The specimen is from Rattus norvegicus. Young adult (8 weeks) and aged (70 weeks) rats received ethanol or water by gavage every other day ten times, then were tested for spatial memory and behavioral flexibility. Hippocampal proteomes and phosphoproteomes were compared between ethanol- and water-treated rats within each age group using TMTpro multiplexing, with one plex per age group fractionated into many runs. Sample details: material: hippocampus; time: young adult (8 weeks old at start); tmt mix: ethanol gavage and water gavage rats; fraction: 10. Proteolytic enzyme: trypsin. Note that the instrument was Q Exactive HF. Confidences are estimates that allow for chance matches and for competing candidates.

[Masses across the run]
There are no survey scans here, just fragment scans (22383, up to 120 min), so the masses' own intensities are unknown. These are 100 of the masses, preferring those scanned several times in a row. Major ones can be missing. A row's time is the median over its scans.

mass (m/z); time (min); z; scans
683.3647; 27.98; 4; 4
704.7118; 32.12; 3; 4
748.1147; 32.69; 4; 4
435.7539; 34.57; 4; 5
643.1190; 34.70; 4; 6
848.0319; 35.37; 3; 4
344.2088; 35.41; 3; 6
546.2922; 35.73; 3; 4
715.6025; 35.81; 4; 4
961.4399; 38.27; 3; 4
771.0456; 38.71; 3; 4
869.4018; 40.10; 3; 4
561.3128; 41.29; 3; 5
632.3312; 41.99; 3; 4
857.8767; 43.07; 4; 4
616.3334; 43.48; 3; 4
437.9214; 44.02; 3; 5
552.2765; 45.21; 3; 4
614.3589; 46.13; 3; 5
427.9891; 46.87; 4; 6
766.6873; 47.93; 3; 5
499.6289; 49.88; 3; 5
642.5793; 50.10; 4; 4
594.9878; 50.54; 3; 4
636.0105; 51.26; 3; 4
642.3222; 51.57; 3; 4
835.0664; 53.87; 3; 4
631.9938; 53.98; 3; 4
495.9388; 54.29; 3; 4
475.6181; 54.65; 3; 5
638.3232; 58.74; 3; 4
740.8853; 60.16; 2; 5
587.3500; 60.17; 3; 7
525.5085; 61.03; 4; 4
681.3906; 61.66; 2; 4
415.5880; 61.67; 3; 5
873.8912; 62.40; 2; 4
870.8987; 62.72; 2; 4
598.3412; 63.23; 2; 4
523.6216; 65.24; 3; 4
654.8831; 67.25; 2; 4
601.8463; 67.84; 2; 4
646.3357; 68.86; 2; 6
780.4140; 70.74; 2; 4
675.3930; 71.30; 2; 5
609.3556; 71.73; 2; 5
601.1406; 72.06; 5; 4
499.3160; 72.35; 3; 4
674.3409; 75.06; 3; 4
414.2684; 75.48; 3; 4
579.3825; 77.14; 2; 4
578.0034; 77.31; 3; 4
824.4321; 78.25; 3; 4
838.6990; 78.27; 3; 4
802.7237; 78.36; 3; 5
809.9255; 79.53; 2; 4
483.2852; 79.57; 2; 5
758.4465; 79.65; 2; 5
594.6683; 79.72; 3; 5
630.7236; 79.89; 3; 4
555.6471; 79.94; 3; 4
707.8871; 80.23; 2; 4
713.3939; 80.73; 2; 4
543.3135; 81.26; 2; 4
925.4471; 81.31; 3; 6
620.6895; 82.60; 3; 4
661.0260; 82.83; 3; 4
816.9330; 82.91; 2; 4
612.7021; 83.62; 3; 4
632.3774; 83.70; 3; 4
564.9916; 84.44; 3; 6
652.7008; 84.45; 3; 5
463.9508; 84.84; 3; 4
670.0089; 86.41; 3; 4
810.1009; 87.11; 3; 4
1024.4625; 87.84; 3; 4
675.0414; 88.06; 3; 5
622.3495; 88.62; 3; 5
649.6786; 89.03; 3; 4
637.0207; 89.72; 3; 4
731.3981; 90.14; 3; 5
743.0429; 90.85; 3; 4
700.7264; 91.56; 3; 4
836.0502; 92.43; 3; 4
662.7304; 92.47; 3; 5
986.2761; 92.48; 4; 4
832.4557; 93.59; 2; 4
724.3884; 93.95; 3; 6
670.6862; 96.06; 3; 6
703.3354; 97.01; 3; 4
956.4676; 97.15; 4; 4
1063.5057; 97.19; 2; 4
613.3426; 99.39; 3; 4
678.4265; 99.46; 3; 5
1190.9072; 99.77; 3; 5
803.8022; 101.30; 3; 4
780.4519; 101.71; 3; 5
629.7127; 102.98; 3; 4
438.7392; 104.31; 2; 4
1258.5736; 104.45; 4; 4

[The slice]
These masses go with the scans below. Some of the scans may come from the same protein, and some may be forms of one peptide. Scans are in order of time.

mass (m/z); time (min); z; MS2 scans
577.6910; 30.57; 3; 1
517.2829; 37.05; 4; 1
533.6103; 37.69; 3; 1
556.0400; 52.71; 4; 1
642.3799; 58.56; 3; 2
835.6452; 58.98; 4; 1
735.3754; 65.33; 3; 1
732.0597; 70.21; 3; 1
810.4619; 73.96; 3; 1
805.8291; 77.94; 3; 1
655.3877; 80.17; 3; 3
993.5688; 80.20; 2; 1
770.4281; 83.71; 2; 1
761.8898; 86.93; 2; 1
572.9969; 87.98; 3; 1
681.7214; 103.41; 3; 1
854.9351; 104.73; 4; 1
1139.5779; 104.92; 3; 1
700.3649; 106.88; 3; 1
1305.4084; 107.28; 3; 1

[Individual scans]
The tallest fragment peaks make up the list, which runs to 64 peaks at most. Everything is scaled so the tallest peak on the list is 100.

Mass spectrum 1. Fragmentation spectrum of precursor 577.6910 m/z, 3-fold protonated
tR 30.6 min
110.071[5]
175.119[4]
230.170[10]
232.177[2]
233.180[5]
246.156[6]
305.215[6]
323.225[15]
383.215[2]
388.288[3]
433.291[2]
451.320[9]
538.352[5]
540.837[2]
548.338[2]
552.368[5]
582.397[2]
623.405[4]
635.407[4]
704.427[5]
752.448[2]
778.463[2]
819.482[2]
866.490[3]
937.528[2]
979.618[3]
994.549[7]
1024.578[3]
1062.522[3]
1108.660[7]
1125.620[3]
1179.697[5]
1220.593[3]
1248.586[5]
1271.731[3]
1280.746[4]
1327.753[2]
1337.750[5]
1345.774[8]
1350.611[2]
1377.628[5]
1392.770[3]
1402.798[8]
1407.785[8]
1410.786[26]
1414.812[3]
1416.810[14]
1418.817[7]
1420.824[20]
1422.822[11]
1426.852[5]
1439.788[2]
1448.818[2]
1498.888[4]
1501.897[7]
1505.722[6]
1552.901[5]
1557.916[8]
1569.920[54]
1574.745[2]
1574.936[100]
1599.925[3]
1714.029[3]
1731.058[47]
Assigned peaks: 1731.058: precursor, 451.320: y1, 1108.660: b5, 994.549: y7, 305.215: tag ion, 1179.697: b6, 552.368: y2, 623.405: y3, 1280.746: b7, 866.490: y5, 979.618: b4, 433.291: b3^2+, 752.448: y4, 937.528: y6
Candidates, best first: {"[TMTpro]-K[TMTpro]GANEATK[TMTpro]": "90%"}

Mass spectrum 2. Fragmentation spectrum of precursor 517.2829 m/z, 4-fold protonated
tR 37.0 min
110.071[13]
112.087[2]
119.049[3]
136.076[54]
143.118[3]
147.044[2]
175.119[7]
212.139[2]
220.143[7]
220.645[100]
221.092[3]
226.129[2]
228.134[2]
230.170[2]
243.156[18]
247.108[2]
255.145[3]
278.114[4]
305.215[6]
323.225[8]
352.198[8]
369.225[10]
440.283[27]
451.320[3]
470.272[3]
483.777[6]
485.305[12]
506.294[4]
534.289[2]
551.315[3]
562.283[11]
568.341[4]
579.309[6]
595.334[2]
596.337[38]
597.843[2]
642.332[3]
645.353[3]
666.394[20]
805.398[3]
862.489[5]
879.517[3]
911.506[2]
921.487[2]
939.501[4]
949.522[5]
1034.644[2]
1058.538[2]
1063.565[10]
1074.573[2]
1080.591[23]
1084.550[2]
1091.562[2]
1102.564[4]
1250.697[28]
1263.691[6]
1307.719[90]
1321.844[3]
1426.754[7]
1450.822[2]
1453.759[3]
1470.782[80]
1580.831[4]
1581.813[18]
Assigned peaks: 1307.719: y13, 1470.782: y14, 136.076: imm Y, 596.337: b2, 1250.697: y12, 440.283: a1, 1080.591: y10, 666.394: y6, 1581.813: y15-17, 1063.565: y10-17, 369.225: y3, 352.198: y3-17, 175.119: y1, 579.309: b2-17, 305.215: tag ion, 483.777: y9^2+, 949.522: y9-17, 862.489: y8-17, 278.114: YGG internal, 1580.831: y15-18, 568.341: a2, 221.092: YG internal, 255.145: y2-17, 470.272: y4, 879.517: y8, 1453.759: y14-17, 645.353: y13-18^2+, 228.134: LN internal, 112.087: imm R-17
Candidates, best first: {"[TMTpro]-YQYGGLNSGRPVTPPR": "99%"}

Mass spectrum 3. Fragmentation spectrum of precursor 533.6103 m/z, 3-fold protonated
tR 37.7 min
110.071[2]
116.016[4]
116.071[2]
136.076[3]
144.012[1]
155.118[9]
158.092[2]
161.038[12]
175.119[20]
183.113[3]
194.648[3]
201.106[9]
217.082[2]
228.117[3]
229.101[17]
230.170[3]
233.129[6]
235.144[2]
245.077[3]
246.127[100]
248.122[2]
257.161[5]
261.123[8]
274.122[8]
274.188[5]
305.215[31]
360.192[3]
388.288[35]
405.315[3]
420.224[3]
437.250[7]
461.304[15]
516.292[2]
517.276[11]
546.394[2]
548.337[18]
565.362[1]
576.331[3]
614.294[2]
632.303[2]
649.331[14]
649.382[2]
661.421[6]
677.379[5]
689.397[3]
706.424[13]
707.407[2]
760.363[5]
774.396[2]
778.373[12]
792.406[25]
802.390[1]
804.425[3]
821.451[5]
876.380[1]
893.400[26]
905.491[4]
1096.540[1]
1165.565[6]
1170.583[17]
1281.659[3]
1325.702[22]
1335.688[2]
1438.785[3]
Assigned peaks: 246.127: a2, 305.215: tag ion, 893.400: y7, 792.406: K[TMTpro]DED internal, 1325.702: y8, 175.119: y1, 548.337: K[TMTpro]D internal, 649.331: y5, 706.424: b3, 778.373: y6, 517.276: y4-17, 274.122: b2, 261.123: PY internal, 437.250: y3, 233.129: PY-28 internal, 661.421: LK[TMTpro]D internal, 760.363: y6-18, 821.451: b4, 257.161: y2-17, 274.188: y2, 677.379: K[TMTpro]DE internal, 1438.785: y9, 360.192: PYV internal, 136.076: imm Y, 689.397: b3-17, 245.077: DE internal, 420.224: y3-17, 804.425: b4-17, 217.082: DE-28 internal, 546.394: LK[TMTpro] internal, 158.092: y1-17, 632.303: y5-17, 516.292: y4-18, 876.380: y7-17
Candidates, best first: {"C[Carbamidomethyl]LK[TMTpro]DEDPYVR": "99%"}

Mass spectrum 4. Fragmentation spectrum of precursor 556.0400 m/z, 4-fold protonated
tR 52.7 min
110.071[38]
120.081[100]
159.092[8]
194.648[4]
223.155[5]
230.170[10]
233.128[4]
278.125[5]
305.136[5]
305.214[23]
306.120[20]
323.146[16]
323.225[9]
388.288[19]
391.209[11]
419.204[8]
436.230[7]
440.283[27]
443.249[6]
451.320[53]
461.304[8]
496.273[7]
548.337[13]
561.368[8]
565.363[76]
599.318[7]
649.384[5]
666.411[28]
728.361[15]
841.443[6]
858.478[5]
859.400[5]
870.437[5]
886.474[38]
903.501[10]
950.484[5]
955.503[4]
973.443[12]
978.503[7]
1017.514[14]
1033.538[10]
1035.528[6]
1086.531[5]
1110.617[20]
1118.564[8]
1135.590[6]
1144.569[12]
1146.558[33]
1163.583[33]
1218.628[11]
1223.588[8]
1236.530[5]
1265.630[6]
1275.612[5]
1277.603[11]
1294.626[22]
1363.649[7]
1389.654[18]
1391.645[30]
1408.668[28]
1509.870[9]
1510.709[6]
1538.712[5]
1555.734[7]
Assigned peaks: 120.081: imm F, 565.363: y2, 451.320: y1, 886.474: b5-17, 110.071: imm H, 1163.583: b7, 1146.558: b7-17, 1391.645: b9-17, 666.411: y3, 1408.668: b9, 305.214: tag ion, 1294.626: b8, 1017.514: b6-17, 548.337: y2-17, 1277.603: b8-17, 903.501: b5, 1555.734: b10, 1135.590: a7, 443.249: b5-18^2+, 1538.712: b10-17, 649.384: y3-17
Candidates, best first: {"[TMTpro]-QGHIYMEMNFTNK[TMTpro]": "99%"}

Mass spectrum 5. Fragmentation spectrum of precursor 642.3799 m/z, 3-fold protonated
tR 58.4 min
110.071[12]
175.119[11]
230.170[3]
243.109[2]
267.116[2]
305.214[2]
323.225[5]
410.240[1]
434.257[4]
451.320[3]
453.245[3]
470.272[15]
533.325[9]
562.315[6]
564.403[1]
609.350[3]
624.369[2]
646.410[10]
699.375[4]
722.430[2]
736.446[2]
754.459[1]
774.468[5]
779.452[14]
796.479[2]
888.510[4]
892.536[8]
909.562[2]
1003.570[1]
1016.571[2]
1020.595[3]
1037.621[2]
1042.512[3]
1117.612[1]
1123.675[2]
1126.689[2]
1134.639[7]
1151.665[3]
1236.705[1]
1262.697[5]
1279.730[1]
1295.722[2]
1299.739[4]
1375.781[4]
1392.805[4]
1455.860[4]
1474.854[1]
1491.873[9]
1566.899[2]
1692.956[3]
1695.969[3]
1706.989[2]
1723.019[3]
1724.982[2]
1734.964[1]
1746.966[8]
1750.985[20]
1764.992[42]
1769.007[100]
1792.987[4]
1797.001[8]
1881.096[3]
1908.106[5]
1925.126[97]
Assigned peaks: 1925.126: precursor, 470.272: y4, 779.452: y7-17, 175.119: y1, 646.410: b3, 533.325: b2, 1491.873: y13, 892.536: y8-17, 1134.639: y10-17, 774.468: b4, 1262.697: y11-17, 1392.805: y12, 434.257: b1, 1455.860: b10, 1375.781: y12-17, 888.510: b5, 609.350: y5-17, 1020.595: y9-17, 1151.665: y10, 453.245: y4-17, 796.479: y7, 1016.571: b6, 909.562: y8, 722.430: y6-17, 305.214: tag ion, 1037.621: y9, 1279.730: y11, 1474.854: y13-17
Candidates, best first: {"[TMTpro]-EVLQNQLGIRPPTR": "99%"}

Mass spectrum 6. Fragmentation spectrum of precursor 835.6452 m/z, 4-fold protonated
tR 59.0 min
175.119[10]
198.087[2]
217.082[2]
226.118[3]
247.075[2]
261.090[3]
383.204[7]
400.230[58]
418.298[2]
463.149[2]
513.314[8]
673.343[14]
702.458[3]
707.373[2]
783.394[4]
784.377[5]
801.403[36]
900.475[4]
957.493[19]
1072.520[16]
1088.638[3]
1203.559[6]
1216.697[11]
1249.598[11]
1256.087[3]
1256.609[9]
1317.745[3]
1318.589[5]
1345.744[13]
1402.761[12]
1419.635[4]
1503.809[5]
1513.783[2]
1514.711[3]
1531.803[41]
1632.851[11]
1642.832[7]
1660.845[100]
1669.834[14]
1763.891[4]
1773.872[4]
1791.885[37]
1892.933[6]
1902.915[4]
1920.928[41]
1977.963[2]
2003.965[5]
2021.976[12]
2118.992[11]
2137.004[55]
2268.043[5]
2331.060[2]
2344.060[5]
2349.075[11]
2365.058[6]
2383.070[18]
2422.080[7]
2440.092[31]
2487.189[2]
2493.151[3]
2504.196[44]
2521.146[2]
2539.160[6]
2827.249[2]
Assigned peaks: 1660.845: b12, 400.230: y3, 2137.004: b16, 1920.928: b14, 1531.803: b11, 1791.885: b13, 801.403: y6, 2440.092: b19, 957.493: y8, 2383.070: b18, 1072.520: y9, 673.343: y5, 1345.744: b9, 2021.976: b15, 1402.761: b10, 2118.992: b16-18, 1632.851: a12, 1216.697: b8, 175.119: y1, 513.314: y4, 2422.080: b19-18, 383.204: y3-17, 1642.832: b12-18, 2539.160: b20, 1892.933: a14, 1203.559: y10, 2365.058: b18-18, 2268.043: b17, 1503.809: a11, 2003.965: b15-18, 784.377: y6-17, 1318.589: y11, 1773.872: b13-18, 900.475: y7, 1763.891: a13, 1902.915: b14-18, 1419.635: y12, 261.090: EM internal, 226.118: PQ internal, 1088.638: b7, 1317.745: a9, 702.458: b3, 1513.783: b11-18, 2827.249: b22, 2521.146: b20-18, 418.298: b1, 217.082: TD internal, 247.075: DM internal, 463.149: TDMD internal
Candidates, best first: {"[TMTpro]-IQRPSTTQEGEEMETDMDGVQC[Carbamidomethyl]IPQR": "99%"}

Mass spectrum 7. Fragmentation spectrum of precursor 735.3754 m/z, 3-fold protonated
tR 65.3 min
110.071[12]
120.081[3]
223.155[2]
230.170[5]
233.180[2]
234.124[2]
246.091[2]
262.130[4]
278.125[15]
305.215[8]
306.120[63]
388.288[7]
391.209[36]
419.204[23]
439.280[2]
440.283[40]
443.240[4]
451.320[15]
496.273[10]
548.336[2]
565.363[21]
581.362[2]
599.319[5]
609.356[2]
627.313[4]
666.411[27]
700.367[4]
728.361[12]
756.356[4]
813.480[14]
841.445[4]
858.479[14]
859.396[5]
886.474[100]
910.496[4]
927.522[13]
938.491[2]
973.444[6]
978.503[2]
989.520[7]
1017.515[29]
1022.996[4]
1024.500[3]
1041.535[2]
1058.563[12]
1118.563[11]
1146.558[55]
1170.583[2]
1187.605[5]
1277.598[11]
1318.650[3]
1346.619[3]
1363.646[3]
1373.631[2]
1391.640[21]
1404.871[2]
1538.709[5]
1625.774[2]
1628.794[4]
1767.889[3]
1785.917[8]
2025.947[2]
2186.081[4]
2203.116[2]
Against scan 4, this peptide measures about 17.03 Da lighter. Shared peaks include scan 4's y1, y2 and y3. Shifted by that mass: that scan's b5 to 886.474, b7 to 1146.558, b8 to 1277.598, b9 to 1391.640, b10 to 1538.709.
Assigned peaks: 886.474: b5, 1146.558: b7, 1017.515: b6, 666.411: y3, 565.363: y2, 1391.640: b9, 451.320: y1, 813.480: y4, 858.479: a5, 927.522: y5, 1058.563: y6, 110.071: imm H, 1277.598: b8, 1118.563: a7, 305.215: tag ion, 989.520: a6, 1538.709: b10, 1187.605: y7, 910.496: y5-17, 1363.646: a9, 120.081: imm F, 1318.650: y8, 1373.631: b9-18, 1041.535: y6-17, 1170.583: y7-17, 246.091: MN internal, 548.336: y2-17
Candidates, best first: {"[TMTpro]-Q[Ammonia-loss]GHIYMEMNFTNK[TMTpro]": "70%"}

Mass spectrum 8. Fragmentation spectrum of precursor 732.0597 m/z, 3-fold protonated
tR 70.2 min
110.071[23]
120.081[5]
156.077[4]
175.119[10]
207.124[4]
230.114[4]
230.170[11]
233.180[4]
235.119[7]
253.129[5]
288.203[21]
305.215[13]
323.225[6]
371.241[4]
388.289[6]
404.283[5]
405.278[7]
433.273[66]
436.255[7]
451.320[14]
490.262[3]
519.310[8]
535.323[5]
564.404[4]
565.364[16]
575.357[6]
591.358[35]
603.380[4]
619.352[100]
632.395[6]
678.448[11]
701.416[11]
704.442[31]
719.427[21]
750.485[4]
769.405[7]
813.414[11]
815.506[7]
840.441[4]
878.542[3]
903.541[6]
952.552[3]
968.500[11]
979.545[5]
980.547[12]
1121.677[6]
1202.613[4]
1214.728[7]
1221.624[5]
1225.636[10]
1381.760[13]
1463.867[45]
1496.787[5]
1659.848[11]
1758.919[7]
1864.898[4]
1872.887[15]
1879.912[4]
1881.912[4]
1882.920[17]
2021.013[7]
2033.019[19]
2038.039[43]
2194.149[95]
Assigned peaks: 305.215: tag ion, 1381.760: y9, 813.414: b4, 1659.848: y11, 175.119: y1, 1758.919: y12, 436.255: b1, 1121.677: y7, 535.323: b2, 120.081: imm F, 1496.787: y10, 371.241: y3
Candidates, best first: {"[TMTpro]-MVYDMENGK[TMTpro]FPVR": "90%"}

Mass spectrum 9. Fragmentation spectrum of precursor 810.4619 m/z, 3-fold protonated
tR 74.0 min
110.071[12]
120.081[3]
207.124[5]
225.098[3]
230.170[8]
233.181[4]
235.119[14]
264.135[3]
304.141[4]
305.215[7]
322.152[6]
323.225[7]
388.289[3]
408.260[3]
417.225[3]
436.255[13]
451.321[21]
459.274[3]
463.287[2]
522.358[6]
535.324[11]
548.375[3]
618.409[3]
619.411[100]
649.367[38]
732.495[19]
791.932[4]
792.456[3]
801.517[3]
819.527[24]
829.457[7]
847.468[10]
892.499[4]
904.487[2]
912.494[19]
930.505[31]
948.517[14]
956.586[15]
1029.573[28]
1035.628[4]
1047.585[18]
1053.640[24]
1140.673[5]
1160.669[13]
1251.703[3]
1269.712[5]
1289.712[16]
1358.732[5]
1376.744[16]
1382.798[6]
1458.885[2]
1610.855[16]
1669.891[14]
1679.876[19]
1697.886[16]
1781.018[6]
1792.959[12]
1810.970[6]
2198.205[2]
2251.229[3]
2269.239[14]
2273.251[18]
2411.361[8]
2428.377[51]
Assigned peaks: 619.411: y3, 649.367: b3, 930.505: b6-18, 1029.573: b7-18, 1053.640: y7, 819.527: y5, 451.321: y1, 732.495: y4, 1679.876: b13-18, 1047.585: b7, 1610.855: b12, 1376.744: b10, 1289.712: b9, 1697.886: b13, 956.586: y6, 948.517: b6, 1669.891: a13, 235.119: PH internal, 1160.669: b8, 436.255: b1, 110.071: imm H, 1792.959: b14-18, 535.324: b2, 847.468: b5, 829.457: b5-18, 305.215: tag ion, 522.358: y2, 322.152: SPH internal, 1810.970: b14, 1382.798: y10, 1781.018: y14, 1358.732: b10-18, 207.124: PH-28 internal, 1269.712: y9, 1140.673: y8, 304.141: SPH-18 internal, 1035.628: y7-18, 225.098: HS internal, 408.260: a1, 801.517: y5-18, 1251.703: y9-18
Candidates, best first: {"[TMTpro]-MVNPTTVLESPHSLPAK[TMTpro]": "99%"}

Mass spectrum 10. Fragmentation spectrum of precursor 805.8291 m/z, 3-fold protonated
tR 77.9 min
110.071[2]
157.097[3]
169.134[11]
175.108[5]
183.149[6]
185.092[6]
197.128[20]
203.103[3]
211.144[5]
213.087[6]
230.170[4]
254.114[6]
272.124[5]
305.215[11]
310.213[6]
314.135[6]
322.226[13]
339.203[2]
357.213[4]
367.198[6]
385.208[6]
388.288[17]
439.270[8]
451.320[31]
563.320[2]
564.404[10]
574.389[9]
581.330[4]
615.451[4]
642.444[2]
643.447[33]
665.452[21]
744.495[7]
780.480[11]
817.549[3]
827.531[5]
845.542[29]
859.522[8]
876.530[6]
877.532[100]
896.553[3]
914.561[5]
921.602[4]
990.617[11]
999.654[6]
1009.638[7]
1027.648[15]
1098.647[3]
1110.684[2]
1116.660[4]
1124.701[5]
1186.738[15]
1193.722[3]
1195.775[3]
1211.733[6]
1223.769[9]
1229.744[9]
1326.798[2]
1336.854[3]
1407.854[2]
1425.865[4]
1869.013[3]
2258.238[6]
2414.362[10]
Assigned peaks: 877.532: y5, 643.447: PLK[TMTpro] internal, 451.320: y1, 845.542: b5, 665.452: y3, 197.128: PV internal, 1186.738: y8, 169.134: PV-28 internal, 990.617: y6, 780.480: y4, 305.215: tag ion, 564.404: y2, 1229.744: b9, 859.522: y5-18, 439.270: y5^2+, 744.495: TPLK[TMTpro] internal, 254.114: PSS-18 internal, 1211.733: b9-18, 310.213: LPV internal, 314.135: PDT internal, 183.149: PL-28 internal, 385.208: PSSL internal, 213.087: PD internal, 185.092: b2-18, 914.561: PLK[TMTpro]PSS internal, 827.531: b5-18, 272.124: PSS internal, 175.108: a2, 211.144: PL internal, 1425.865: b11, 581.330: PSSLPV internal, 1116.660: b8, 203.103: b2, 1098.647: b8-18, 817.549: a5, 1407.854: b11-18, 1326.798: b10
Candidates, best first: {"TTPLK[TMTpro]PSSLPVIPDTIK[TMTpro]": "99%"}

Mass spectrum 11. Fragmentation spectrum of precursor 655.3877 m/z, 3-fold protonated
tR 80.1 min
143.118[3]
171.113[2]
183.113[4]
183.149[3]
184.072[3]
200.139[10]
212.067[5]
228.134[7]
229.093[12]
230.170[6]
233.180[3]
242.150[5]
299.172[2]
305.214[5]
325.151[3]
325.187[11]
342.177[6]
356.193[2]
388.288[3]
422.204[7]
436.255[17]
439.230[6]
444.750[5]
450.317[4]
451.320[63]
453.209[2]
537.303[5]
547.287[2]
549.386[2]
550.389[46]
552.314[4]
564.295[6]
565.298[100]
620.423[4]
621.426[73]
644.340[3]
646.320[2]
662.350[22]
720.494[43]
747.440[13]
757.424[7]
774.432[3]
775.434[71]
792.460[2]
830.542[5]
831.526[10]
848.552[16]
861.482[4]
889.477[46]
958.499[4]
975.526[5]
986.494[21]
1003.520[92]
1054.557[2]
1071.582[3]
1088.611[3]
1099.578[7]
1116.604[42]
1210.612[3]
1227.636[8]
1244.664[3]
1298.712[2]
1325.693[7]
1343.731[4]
Assigned peaks: 565.298: b2, 1003.520: b6, 621.426: y3, 775.434: b4, 451.320: y1, 550.389: y2, 889.477: b5, 720.494: y4, 1116.604: b7, 662.350: b3, 986.494: b6-17, 436.255: b1, 848.552: y5, 747.440: a4, 229.093: NN internal, 325.187: PLN internal, 200.139: LN-28 internal, 831.526: y5-17, 1227.636: b8-17, 228.134: LN internal, 757.424: b4-18, 1099.578: b7-17, 439.230: PLNN internal, 342.177: LNN internal, 305.214: tag ion, 975.526: a6, 537.303: a2, 242.150: LQ internal, 552.314: PLNNL internal, 1343.731: b9, 861.482: a5, 1088.611: a7, 1244.664: b8, 143.118: VA-28 internal, 644.340: b3-18, 547.287: b2-18, 356.193: NLQ internal, 171.113: VA internal, 299.172: QVA internal
Candidates, best first: {"[TMTpro]-MEPLNNLQVAVK[TMTpro]": "99%"}

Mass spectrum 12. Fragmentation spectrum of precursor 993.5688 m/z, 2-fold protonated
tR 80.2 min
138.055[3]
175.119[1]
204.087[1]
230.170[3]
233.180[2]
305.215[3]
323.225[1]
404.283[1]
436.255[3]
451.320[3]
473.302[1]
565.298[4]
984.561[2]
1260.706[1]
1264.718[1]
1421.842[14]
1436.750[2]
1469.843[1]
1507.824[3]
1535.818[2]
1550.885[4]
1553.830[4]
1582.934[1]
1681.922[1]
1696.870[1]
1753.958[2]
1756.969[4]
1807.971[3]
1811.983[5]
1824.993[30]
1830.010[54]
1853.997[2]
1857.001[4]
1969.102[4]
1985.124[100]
Assigned peaks: none made
Candidates, best first: unidentified

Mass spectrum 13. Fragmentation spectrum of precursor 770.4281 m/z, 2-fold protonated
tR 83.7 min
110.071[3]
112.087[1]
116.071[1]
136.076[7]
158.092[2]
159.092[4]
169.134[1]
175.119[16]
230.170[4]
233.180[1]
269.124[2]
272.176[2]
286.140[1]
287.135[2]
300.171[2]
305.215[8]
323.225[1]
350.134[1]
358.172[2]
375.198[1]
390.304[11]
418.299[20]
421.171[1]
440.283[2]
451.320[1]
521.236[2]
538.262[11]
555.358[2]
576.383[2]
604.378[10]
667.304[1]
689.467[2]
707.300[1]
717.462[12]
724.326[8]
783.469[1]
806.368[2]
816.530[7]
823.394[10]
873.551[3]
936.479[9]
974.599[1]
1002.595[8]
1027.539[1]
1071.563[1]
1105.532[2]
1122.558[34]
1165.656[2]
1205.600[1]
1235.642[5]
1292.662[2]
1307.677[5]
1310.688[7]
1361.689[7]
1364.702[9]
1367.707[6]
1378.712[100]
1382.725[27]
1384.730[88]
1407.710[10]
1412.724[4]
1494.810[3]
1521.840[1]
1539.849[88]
Assigned peaks: 1539.849: precursor, 1122.558: y9, 418.299: b1, 175.119: y1, 717.462: b3, 538.262: y4, 390.304: a1, 604.378: b2, 823.394: y7, 936.479: y8, 305.215: tag ion, 1002.595: b6, 724.326: y6, 136.076: imm Y, 816.530: b4, 159.092: imm W, 873.551: b5, 158.092: y1-17, 358.172: y3-17, 287.135: y2-17, 521.236: y4-17, 1165.656: b7, 689.467: a3, 806.368: y7-17, 576.383: a2, 1105.532: y9-17, 707.300: y6-17, 375.198: y3, 112.087: imm R-17, 350.134: GEY internal, 974.599: a6, 286.140: VGE internal, 667.304: y5, 421.171: GEYA internal
Candidates, best first: {"[TMTpro]-IWIVGEYAER": "99%"}

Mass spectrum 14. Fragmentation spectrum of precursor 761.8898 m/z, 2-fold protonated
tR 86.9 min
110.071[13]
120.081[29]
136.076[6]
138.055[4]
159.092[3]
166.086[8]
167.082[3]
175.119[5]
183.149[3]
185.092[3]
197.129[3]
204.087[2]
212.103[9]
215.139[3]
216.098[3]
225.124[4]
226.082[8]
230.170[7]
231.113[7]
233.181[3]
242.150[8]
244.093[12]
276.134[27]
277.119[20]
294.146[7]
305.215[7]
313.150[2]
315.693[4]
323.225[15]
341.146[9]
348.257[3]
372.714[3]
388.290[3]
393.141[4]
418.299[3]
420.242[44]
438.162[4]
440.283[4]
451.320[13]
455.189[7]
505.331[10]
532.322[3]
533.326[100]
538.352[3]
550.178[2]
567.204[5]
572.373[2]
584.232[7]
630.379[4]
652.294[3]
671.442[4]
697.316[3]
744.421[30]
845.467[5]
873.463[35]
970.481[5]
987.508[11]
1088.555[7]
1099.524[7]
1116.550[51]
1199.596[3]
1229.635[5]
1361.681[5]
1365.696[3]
Assigned peaks: 533.326: b2, 1116.550: b7, 420.242: b1, 873.463: b5, 744.421: b4, 120.081: imm F, 276.134: y2-18, 277.119: y2-17, 244.093: NE internal, 987.508: b6, 505.331: a2, 341.146: PNE internal, 212.103: PN internal, 226.082: NE-18 internal, 242.150: LQ internal, 166.086: y1, 455.189: PNEN internal, 584.232: PNENE internal, 1099.524: b7-17, 305.215: tag ion, 294.146: y2, 1088.555: a7, 845.467: a5, 1229.635: b8, 970.481: b6-17, 630.379: b3, 216.098: NE-28 internal, 697.316: PNENEL internal
Candidates, best first: {"[TMTpro]-DIPNENELQF": "99%"}

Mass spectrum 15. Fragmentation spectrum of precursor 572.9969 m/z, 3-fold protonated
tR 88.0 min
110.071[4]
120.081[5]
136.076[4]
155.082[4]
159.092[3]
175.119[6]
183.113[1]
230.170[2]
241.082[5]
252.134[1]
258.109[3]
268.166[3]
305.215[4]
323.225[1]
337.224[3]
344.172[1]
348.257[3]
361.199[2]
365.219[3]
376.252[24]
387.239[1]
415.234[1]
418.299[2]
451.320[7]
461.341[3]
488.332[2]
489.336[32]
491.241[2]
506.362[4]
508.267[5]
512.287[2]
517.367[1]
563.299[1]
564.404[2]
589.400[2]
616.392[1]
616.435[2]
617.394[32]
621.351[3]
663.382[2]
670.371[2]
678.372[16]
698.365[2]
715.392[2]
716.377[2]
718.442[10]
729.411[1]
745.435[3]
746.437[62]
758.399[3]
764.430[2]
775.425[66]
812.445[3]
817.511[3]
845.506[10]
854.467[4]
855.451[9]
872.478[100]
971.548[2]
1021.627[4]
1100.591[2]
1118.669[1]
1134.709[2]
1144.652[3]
Assigned peaks: 872.478: y7, 775.425: y6, 746.437: b4, 489.336: b2, 617.394: b3, 376.252: b1, 678.372: y5, 718.442: a4, 845.506: b5, 855.451: y7-17, 175.119: y1, 120.081: imm F, 508.267: y3, 155.082: PG internal, 305.215: tag ion, 348.257: a1, 258.109: QE internal, 817.511: a5, 758.399: y6-17, 268.166: PGI internal, 159.092: imm W, 461.341: a2, 621.351: y4, 365.219: PPGI internal, 971.548: y8, 512.287: PPGIF internal, 589.400: a3, 1100.591: y9, 361.199: y2, 698.365: PPGIFW internal, 491.241: y3-17, 252.134: PPG internal, 729.411: b4-17, 344.172: y2-17, 415.234: PGIF internal
Candidates, best first: {"[TMTpro]-AIQEVPPGIFWR": "99%"}

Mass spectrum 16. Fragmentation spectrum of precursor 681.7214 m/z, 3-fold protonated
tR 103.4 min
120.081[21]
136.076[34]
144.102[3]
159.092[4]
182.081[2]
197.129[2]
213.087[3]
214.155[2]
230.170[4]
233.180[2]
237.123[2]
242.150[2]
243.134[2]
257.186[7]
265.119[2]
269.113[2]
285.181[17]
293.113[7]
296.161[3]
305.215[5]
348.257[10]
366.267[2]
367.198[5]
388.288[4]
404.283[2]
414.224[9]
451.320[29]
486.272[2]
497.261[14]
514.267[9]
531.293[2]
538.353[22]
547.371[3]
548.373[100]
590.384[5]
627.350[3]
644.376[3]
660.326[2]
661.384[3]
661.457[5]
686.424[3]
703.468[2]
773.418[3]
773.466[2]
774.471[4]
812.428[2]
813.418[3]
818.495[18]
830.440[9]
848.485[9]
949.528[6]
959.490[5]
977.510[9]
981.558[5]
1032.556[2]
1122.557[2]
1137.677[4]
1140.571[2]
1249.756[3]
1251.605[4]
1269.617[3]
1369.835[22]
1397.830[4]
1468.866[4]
Assigned peaks: 548.373: y2, 136.076: imm Y, 451.320: y1, 120.081: imm F, 514.267: b5-17, 830.440: b8, 977.510: b9, 293.113: YE internal, 949.528: y14-17^2+, 661.457: y3, 305.215: tag ion, 959.490: b9-18, 367.198: b4-17, 1251.605: b11-18, 296.161: b3-17, 813.418: b8-17, 627.350: b6-17, 1269.617: b11, 773.418: b7, 644.376: b6, 531.293: b5, 214.155: a2, 1122.557: b10-18, 1140.571: b10, 242.150: b2, 243.134: LE internal, 265.119: YE-28 internal, 812.428: b8-18
Candidates, best first: {"QLAAFLEGFYEIIPK[TMTpro]": "99%"}

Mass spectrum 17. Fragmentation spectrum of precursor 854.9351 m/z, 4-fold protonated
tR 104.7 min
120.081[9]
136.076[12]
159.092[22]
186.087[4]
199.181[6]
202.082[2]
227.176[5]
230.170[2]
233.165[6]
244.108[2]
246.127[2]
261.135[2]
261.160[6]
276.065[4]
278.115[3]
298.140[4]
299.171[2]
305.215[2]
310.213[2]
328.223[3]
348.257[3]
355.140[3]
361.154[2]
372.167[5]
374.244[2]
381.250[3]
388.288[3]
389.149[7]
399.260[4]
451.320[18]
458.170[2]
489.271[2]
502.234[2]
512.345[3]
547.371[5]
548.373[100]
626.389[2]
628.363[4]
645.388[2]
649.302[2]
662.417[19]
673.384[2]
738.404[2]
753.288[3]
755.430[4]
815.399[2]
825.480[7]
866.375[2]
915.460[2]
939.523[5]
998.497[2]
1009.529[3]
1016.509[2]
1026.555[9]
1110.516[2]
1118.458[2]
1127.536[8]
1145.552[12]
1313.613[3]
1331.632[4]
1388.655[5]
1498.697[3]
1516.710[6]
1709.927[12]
Assigned peaks: 548.373: y2, 159.092: imm W, 662.417: y3, 451.320: y1, 136.076: imm Y, 1145.552: b10, 120.081: imm F, 1026.555: y6, 1127.536: b10-18, 825.480: y4, 389.149: LDC[Carbamidomethyl] internal, 1516.710: b13, 233.165: IF-28 internal, 199.181: a2, 261.160: IF internal, 227.176: b2, 372.167: WGQ internal, 1388.655: b12, 939.523: y5, 755.430: b7, 1331.632: b11, 186.087: GQ internal, 399.260: b4, 276.065: DC[Carbamidomethyl] internal, 278.115: NY internal, 381.250: b4-18, 512.345: b5, 1009.529: y6-17, 328.223: b3, 1498.697: b13-18, 1313.613: b11-18, 645.388: y3-17, 305.215: tag ion, 738.404: b7-17, 998.497: b9-18, 502.234: ILDC[Carbamidomethyl] internal, 626.389: b6, 244.108: WG internal, 1016.509: b9, 202.082: SN internal, 299.171: ALN internal, 310.213: b3-18, 915.460: b8, 361.154: C[Carbamidomethyl]LS internal, 374.244: IFI internal, 489.271: FILD internal
Candidates, best first: {"LLTALNEC[Carbamidomethyl]TEWGQIFILDC[Carbamidomethyl]LSNYNPK[TMTpro]": "99%"}

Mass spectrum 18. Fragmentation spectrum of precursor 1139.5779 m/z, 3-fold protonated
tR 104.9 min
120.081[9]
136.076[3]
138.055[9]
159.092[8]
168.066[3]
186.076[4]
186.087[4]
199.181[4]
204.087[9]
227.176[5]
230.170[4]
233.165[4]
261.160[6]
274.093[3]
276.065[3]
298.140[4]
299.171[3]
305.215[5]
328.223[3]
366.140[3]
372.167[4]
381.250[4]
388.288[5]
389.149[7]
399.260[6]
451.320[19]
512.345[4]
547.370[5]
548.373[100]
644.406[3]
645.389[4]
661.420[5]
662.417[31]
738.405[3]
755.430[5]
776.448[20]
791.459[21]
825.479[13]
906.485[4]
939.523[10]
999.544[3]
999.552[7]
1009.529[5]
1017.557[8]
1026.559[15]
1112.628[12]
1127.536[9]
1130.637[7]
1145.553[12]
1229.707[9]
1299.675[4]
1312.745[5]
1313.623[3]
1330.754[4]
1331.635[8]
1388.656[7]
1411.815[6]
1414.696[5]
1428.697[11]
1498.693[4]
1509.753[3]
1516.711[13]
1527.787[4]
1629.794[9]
The same neutral mass as scan 17, at another charge and at about the same time. The peaks in common include scan 17's b12, b13, y1, y2, y3, y4, y5 and y6.
Assigned peaks: 548.373: y2, 662.417: y3, 451.320: y1, 1026.559: y6, 1516.711: b13, 825.479: y4, 1145.553: b10, 939.523: y5, 120.081: imm F, 1629.794: b14, 1127.536: b10-18, 1331.635: b11, 159.092: imm W, 1388.656: b12, 389.149: LDC[Carbamidomethyl] internal, 399.260: b4, 261.160: IF internal, 227.176: b2, 1414.696: y9, 755.430: b7, 1009.529: y6-17, 305.215: tag ion, 381.250: b4-18, 233.165: IF-28 internal, 372.167: WGQ internal, 199.181: a2, 1299.675: y8, 1498.693: b13-18, 186.087: GQ internal, 1527.787: y10, 512.345: b5, 645.389: y3-17, 328.223: b3, 1313.623: b11-18, 299.171: ALN internal, 738.405: b7-17, 644.406: y3-18, 136.076: imm Y, 276.065: DC[Carbamidomethyl] internal
Candidates, best first: {"LLTALNEC[Carbamidomethyl]TEWGQIFILDC[Carbamidomethyl]LSNYNPK[TMTpro]": "99%"}

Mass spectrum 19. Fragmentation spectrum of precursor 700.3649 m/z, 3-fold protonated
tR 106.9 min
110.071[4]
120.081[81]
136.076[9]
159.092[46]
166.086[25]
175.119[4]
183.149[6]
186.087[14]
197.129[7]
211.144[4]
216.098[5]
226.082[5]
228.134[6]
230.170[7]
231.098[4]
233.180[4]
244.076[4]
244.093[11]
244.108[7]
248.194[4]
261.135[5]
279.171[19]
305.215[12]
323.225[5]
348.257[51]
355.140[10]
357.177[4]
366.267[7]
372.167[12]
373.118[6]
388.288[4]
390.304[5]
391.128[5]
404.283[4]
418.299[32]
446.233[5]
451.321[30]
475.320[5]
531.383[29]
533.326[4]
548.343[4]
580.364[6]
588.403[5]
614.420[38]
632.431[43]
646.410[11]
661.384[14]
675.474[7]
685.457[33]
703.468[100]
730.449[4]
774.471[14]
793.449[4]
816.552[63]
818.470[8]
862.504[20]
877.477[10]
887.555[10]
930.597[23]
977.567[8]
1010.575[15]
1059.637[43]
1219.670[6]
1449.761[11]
Assigned peaks: 703.468: b4, 120.081: imm F, 816.552: b5, 159.092: imm W, 632.431: b3, 1059.637: b7, 614.420: b3-18, 685.457: b4-18, 418.299: b1, 531.383: b2, 166.086: y1, 930.597: b6, 279.171: y2, 186.087: GQ internal, 372.167: WGQ internal, 305.215: tag ion, 1449.761: b10, 244.093: NE internal, 244.108: WG internal, 675.474: a4, 228.134: LN internal, 1219.670: b8, 373.118: EC[Carbamidomethyl]T-18 internal, 226.082: NE-18 internal, 391.128: EC[Carbamidomethyl]T internal, 216.098: NE-28 internal, 390.304: a1, 357.177: LNE internal, 231.098: TE internal
Candidates, best first: {"[TMTpro]-LLTALNEC[Carbamidomethyl]TEWGQIF": "99%"}

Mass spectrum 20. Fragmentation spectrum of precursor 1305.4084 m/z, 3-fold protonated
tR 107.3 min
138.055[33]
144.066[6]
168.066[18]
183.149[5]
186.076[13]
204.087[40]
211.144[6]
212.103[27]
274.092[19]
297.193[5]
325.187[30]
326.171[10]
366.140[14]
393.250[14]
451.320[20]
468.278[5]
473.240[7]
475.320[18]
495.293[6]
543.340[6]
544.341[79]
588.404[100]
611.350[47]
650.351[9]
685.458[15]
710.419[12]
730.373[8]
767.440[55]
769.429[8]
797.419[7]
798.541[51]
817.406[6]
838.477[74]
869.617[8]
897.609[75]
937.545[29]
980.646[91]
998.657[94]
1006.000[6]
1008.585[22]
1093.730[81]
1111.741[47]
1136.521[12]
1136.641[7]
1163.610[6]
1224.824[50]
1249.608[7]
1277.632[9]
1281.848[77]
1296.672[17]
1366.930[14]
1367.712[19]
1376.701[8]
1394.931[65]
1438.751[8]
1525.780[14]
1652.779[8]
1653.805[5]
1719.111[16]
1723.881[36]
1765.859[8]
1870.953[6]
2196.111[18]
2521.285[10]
Assigned peaks: 588.404: b3, 998.657: b7, 980.646: b7-18, 1093.730: b8-18, 1281.848: b10, 897.609: b6, 838.477: y5, 1394.931: b11, 767.440: y4, 798.541: b5, 1224.824: b9, 611.350: y2, 1111.741: b8, 1723.881: y14, 325.187: LPN internal, 937.545: y6, 212.103: PN internal, 1008.585: y7, 451.320: y1, 1367.712: y10, 2196.111: y18, 475.320: b2, 1296.672: y9, 1719.111: b14, 685.458: b4, 1366.930: a11, 1525.780: y12, 710.419: y3, 326.171: PID internal, 650.351: PNLPID internal, 869.617: a6, 1438.751: y11, 473.240: PIDF internal, 1136.641: y8, 211.144: LP internal, 1870.953: y15, 183.149: LP-28 internal
Candidates, best first: {"[TMTpro]-GLLPLVTILGLPNLPIDFPTSAAC[Carbamidomethyl]QAVAGVC[Carbamidomethyl]K[TMTpro]": "99%"}

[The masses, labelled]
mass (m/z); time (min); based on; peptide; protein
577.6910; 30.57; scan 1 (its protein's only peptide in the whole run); [TMTpro]-K[TMTpro]GANEATK[TMTpro]; Snu13 (rests on one peptide)
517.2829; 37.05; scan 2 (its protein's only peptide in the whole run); [TMTpro]-YQYGGLNSGRPVTPPR; Ppp1cb (rests on one peptide)
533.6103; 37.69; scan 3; C[Carbamidomethyl]LK[TMTpro]DEDPYVR; Ap2b1 (or a close relative)
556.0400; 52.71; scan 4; [TMTpro]-QGHIYMEMNFTNK[TMTpro]; Ap2b1
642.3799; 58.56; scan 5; [TMTpro]-EVLQNQLGIRPPTR; Huwe1
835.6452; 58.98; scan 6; [TMTpro]-IQRPSTTQEGEEMETDMDGVQC[Carbamidomethyl]IPQR; a variant or close relative of Huwe1
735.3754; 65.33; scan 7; [TMTpro]-Q[Ammonia-loss]GHIYMEMNFTNK[TMTpro] (uncertain); Ap2b1, if the peptide is right
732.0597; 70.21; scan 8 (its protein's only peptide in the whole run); [TMTpro]-MVYDMENGK[TMTpro]FPVR; Ncstn (rests on one peptide)
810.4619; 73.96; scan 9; [TMTpro]-MVNPTTVLESPHSLPAK[TMTpro]; Huwe1
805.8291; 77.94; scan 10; TTPLK[TMTpro]PSSLPVIPDTIK[TMTpro]; Huwe1
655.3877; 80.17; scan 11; [TMTpro]-MEPLNNLQVAVK[TMTpro]; Ap2b1 (or a close relative)
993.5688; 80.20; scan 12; unknown; -
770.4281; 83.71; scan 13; [TMTpro]-IWIVGEYAER; Ap2b1 (or a close relative)
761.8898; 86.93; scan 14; [TMTpro]-DIPNENELQF; Ap2b1
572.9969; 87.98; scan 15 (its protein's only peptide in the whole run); [TMTpro]-AIQEVPPGIFWR; Tenm3 (rests on one peptide)
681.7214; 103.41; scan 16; QLAAFLEGFYEIIPK[TMTpro]; Huwe1
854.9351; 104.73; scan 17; LLTALNEC[Carbamidomethyl]TEWGQIFILDC[Carbamidomethyl]LSNYNPK[TMTpro]; Ap2b1
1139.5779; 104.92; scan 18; LLTALNEC[Carbamidomethyl]TEWGQIFILDC[Carbamidomethyl]LSNYNPK[TMTpro]; Ap2b1
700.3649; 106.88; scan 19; [TMTpro]-LLTALNEC[Carbamidomethyl]TEWGQIF; Ap2b1
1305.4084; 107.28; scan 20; [TMTpro]-GLLPLVTILGLPNLPIDFPTSAAC[Carbamidomethyl]QAVAGVC[Carbamidomethyl]K[TMTpro]; Huwe1

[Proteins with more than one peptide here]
- Scans 3, 4, 11, 13, 14, 17, 18 and 19: 7 peptides of AP-2 complex subunit beta (Ap2b1, P62944). These scans cover residues 129-138, 207-232, 449-458, 733-745, 797-808 and 843-852 of its 937 residues. 3 of the peptides could also come from a close relative. Scan 7 may belong here too.
- Scans 5, 6, 9, 10, 16 and 20: 6 peptides of E3 ubiquitin-protein ligase HUWE1 (Huwe1, P51593) or of its close relatives.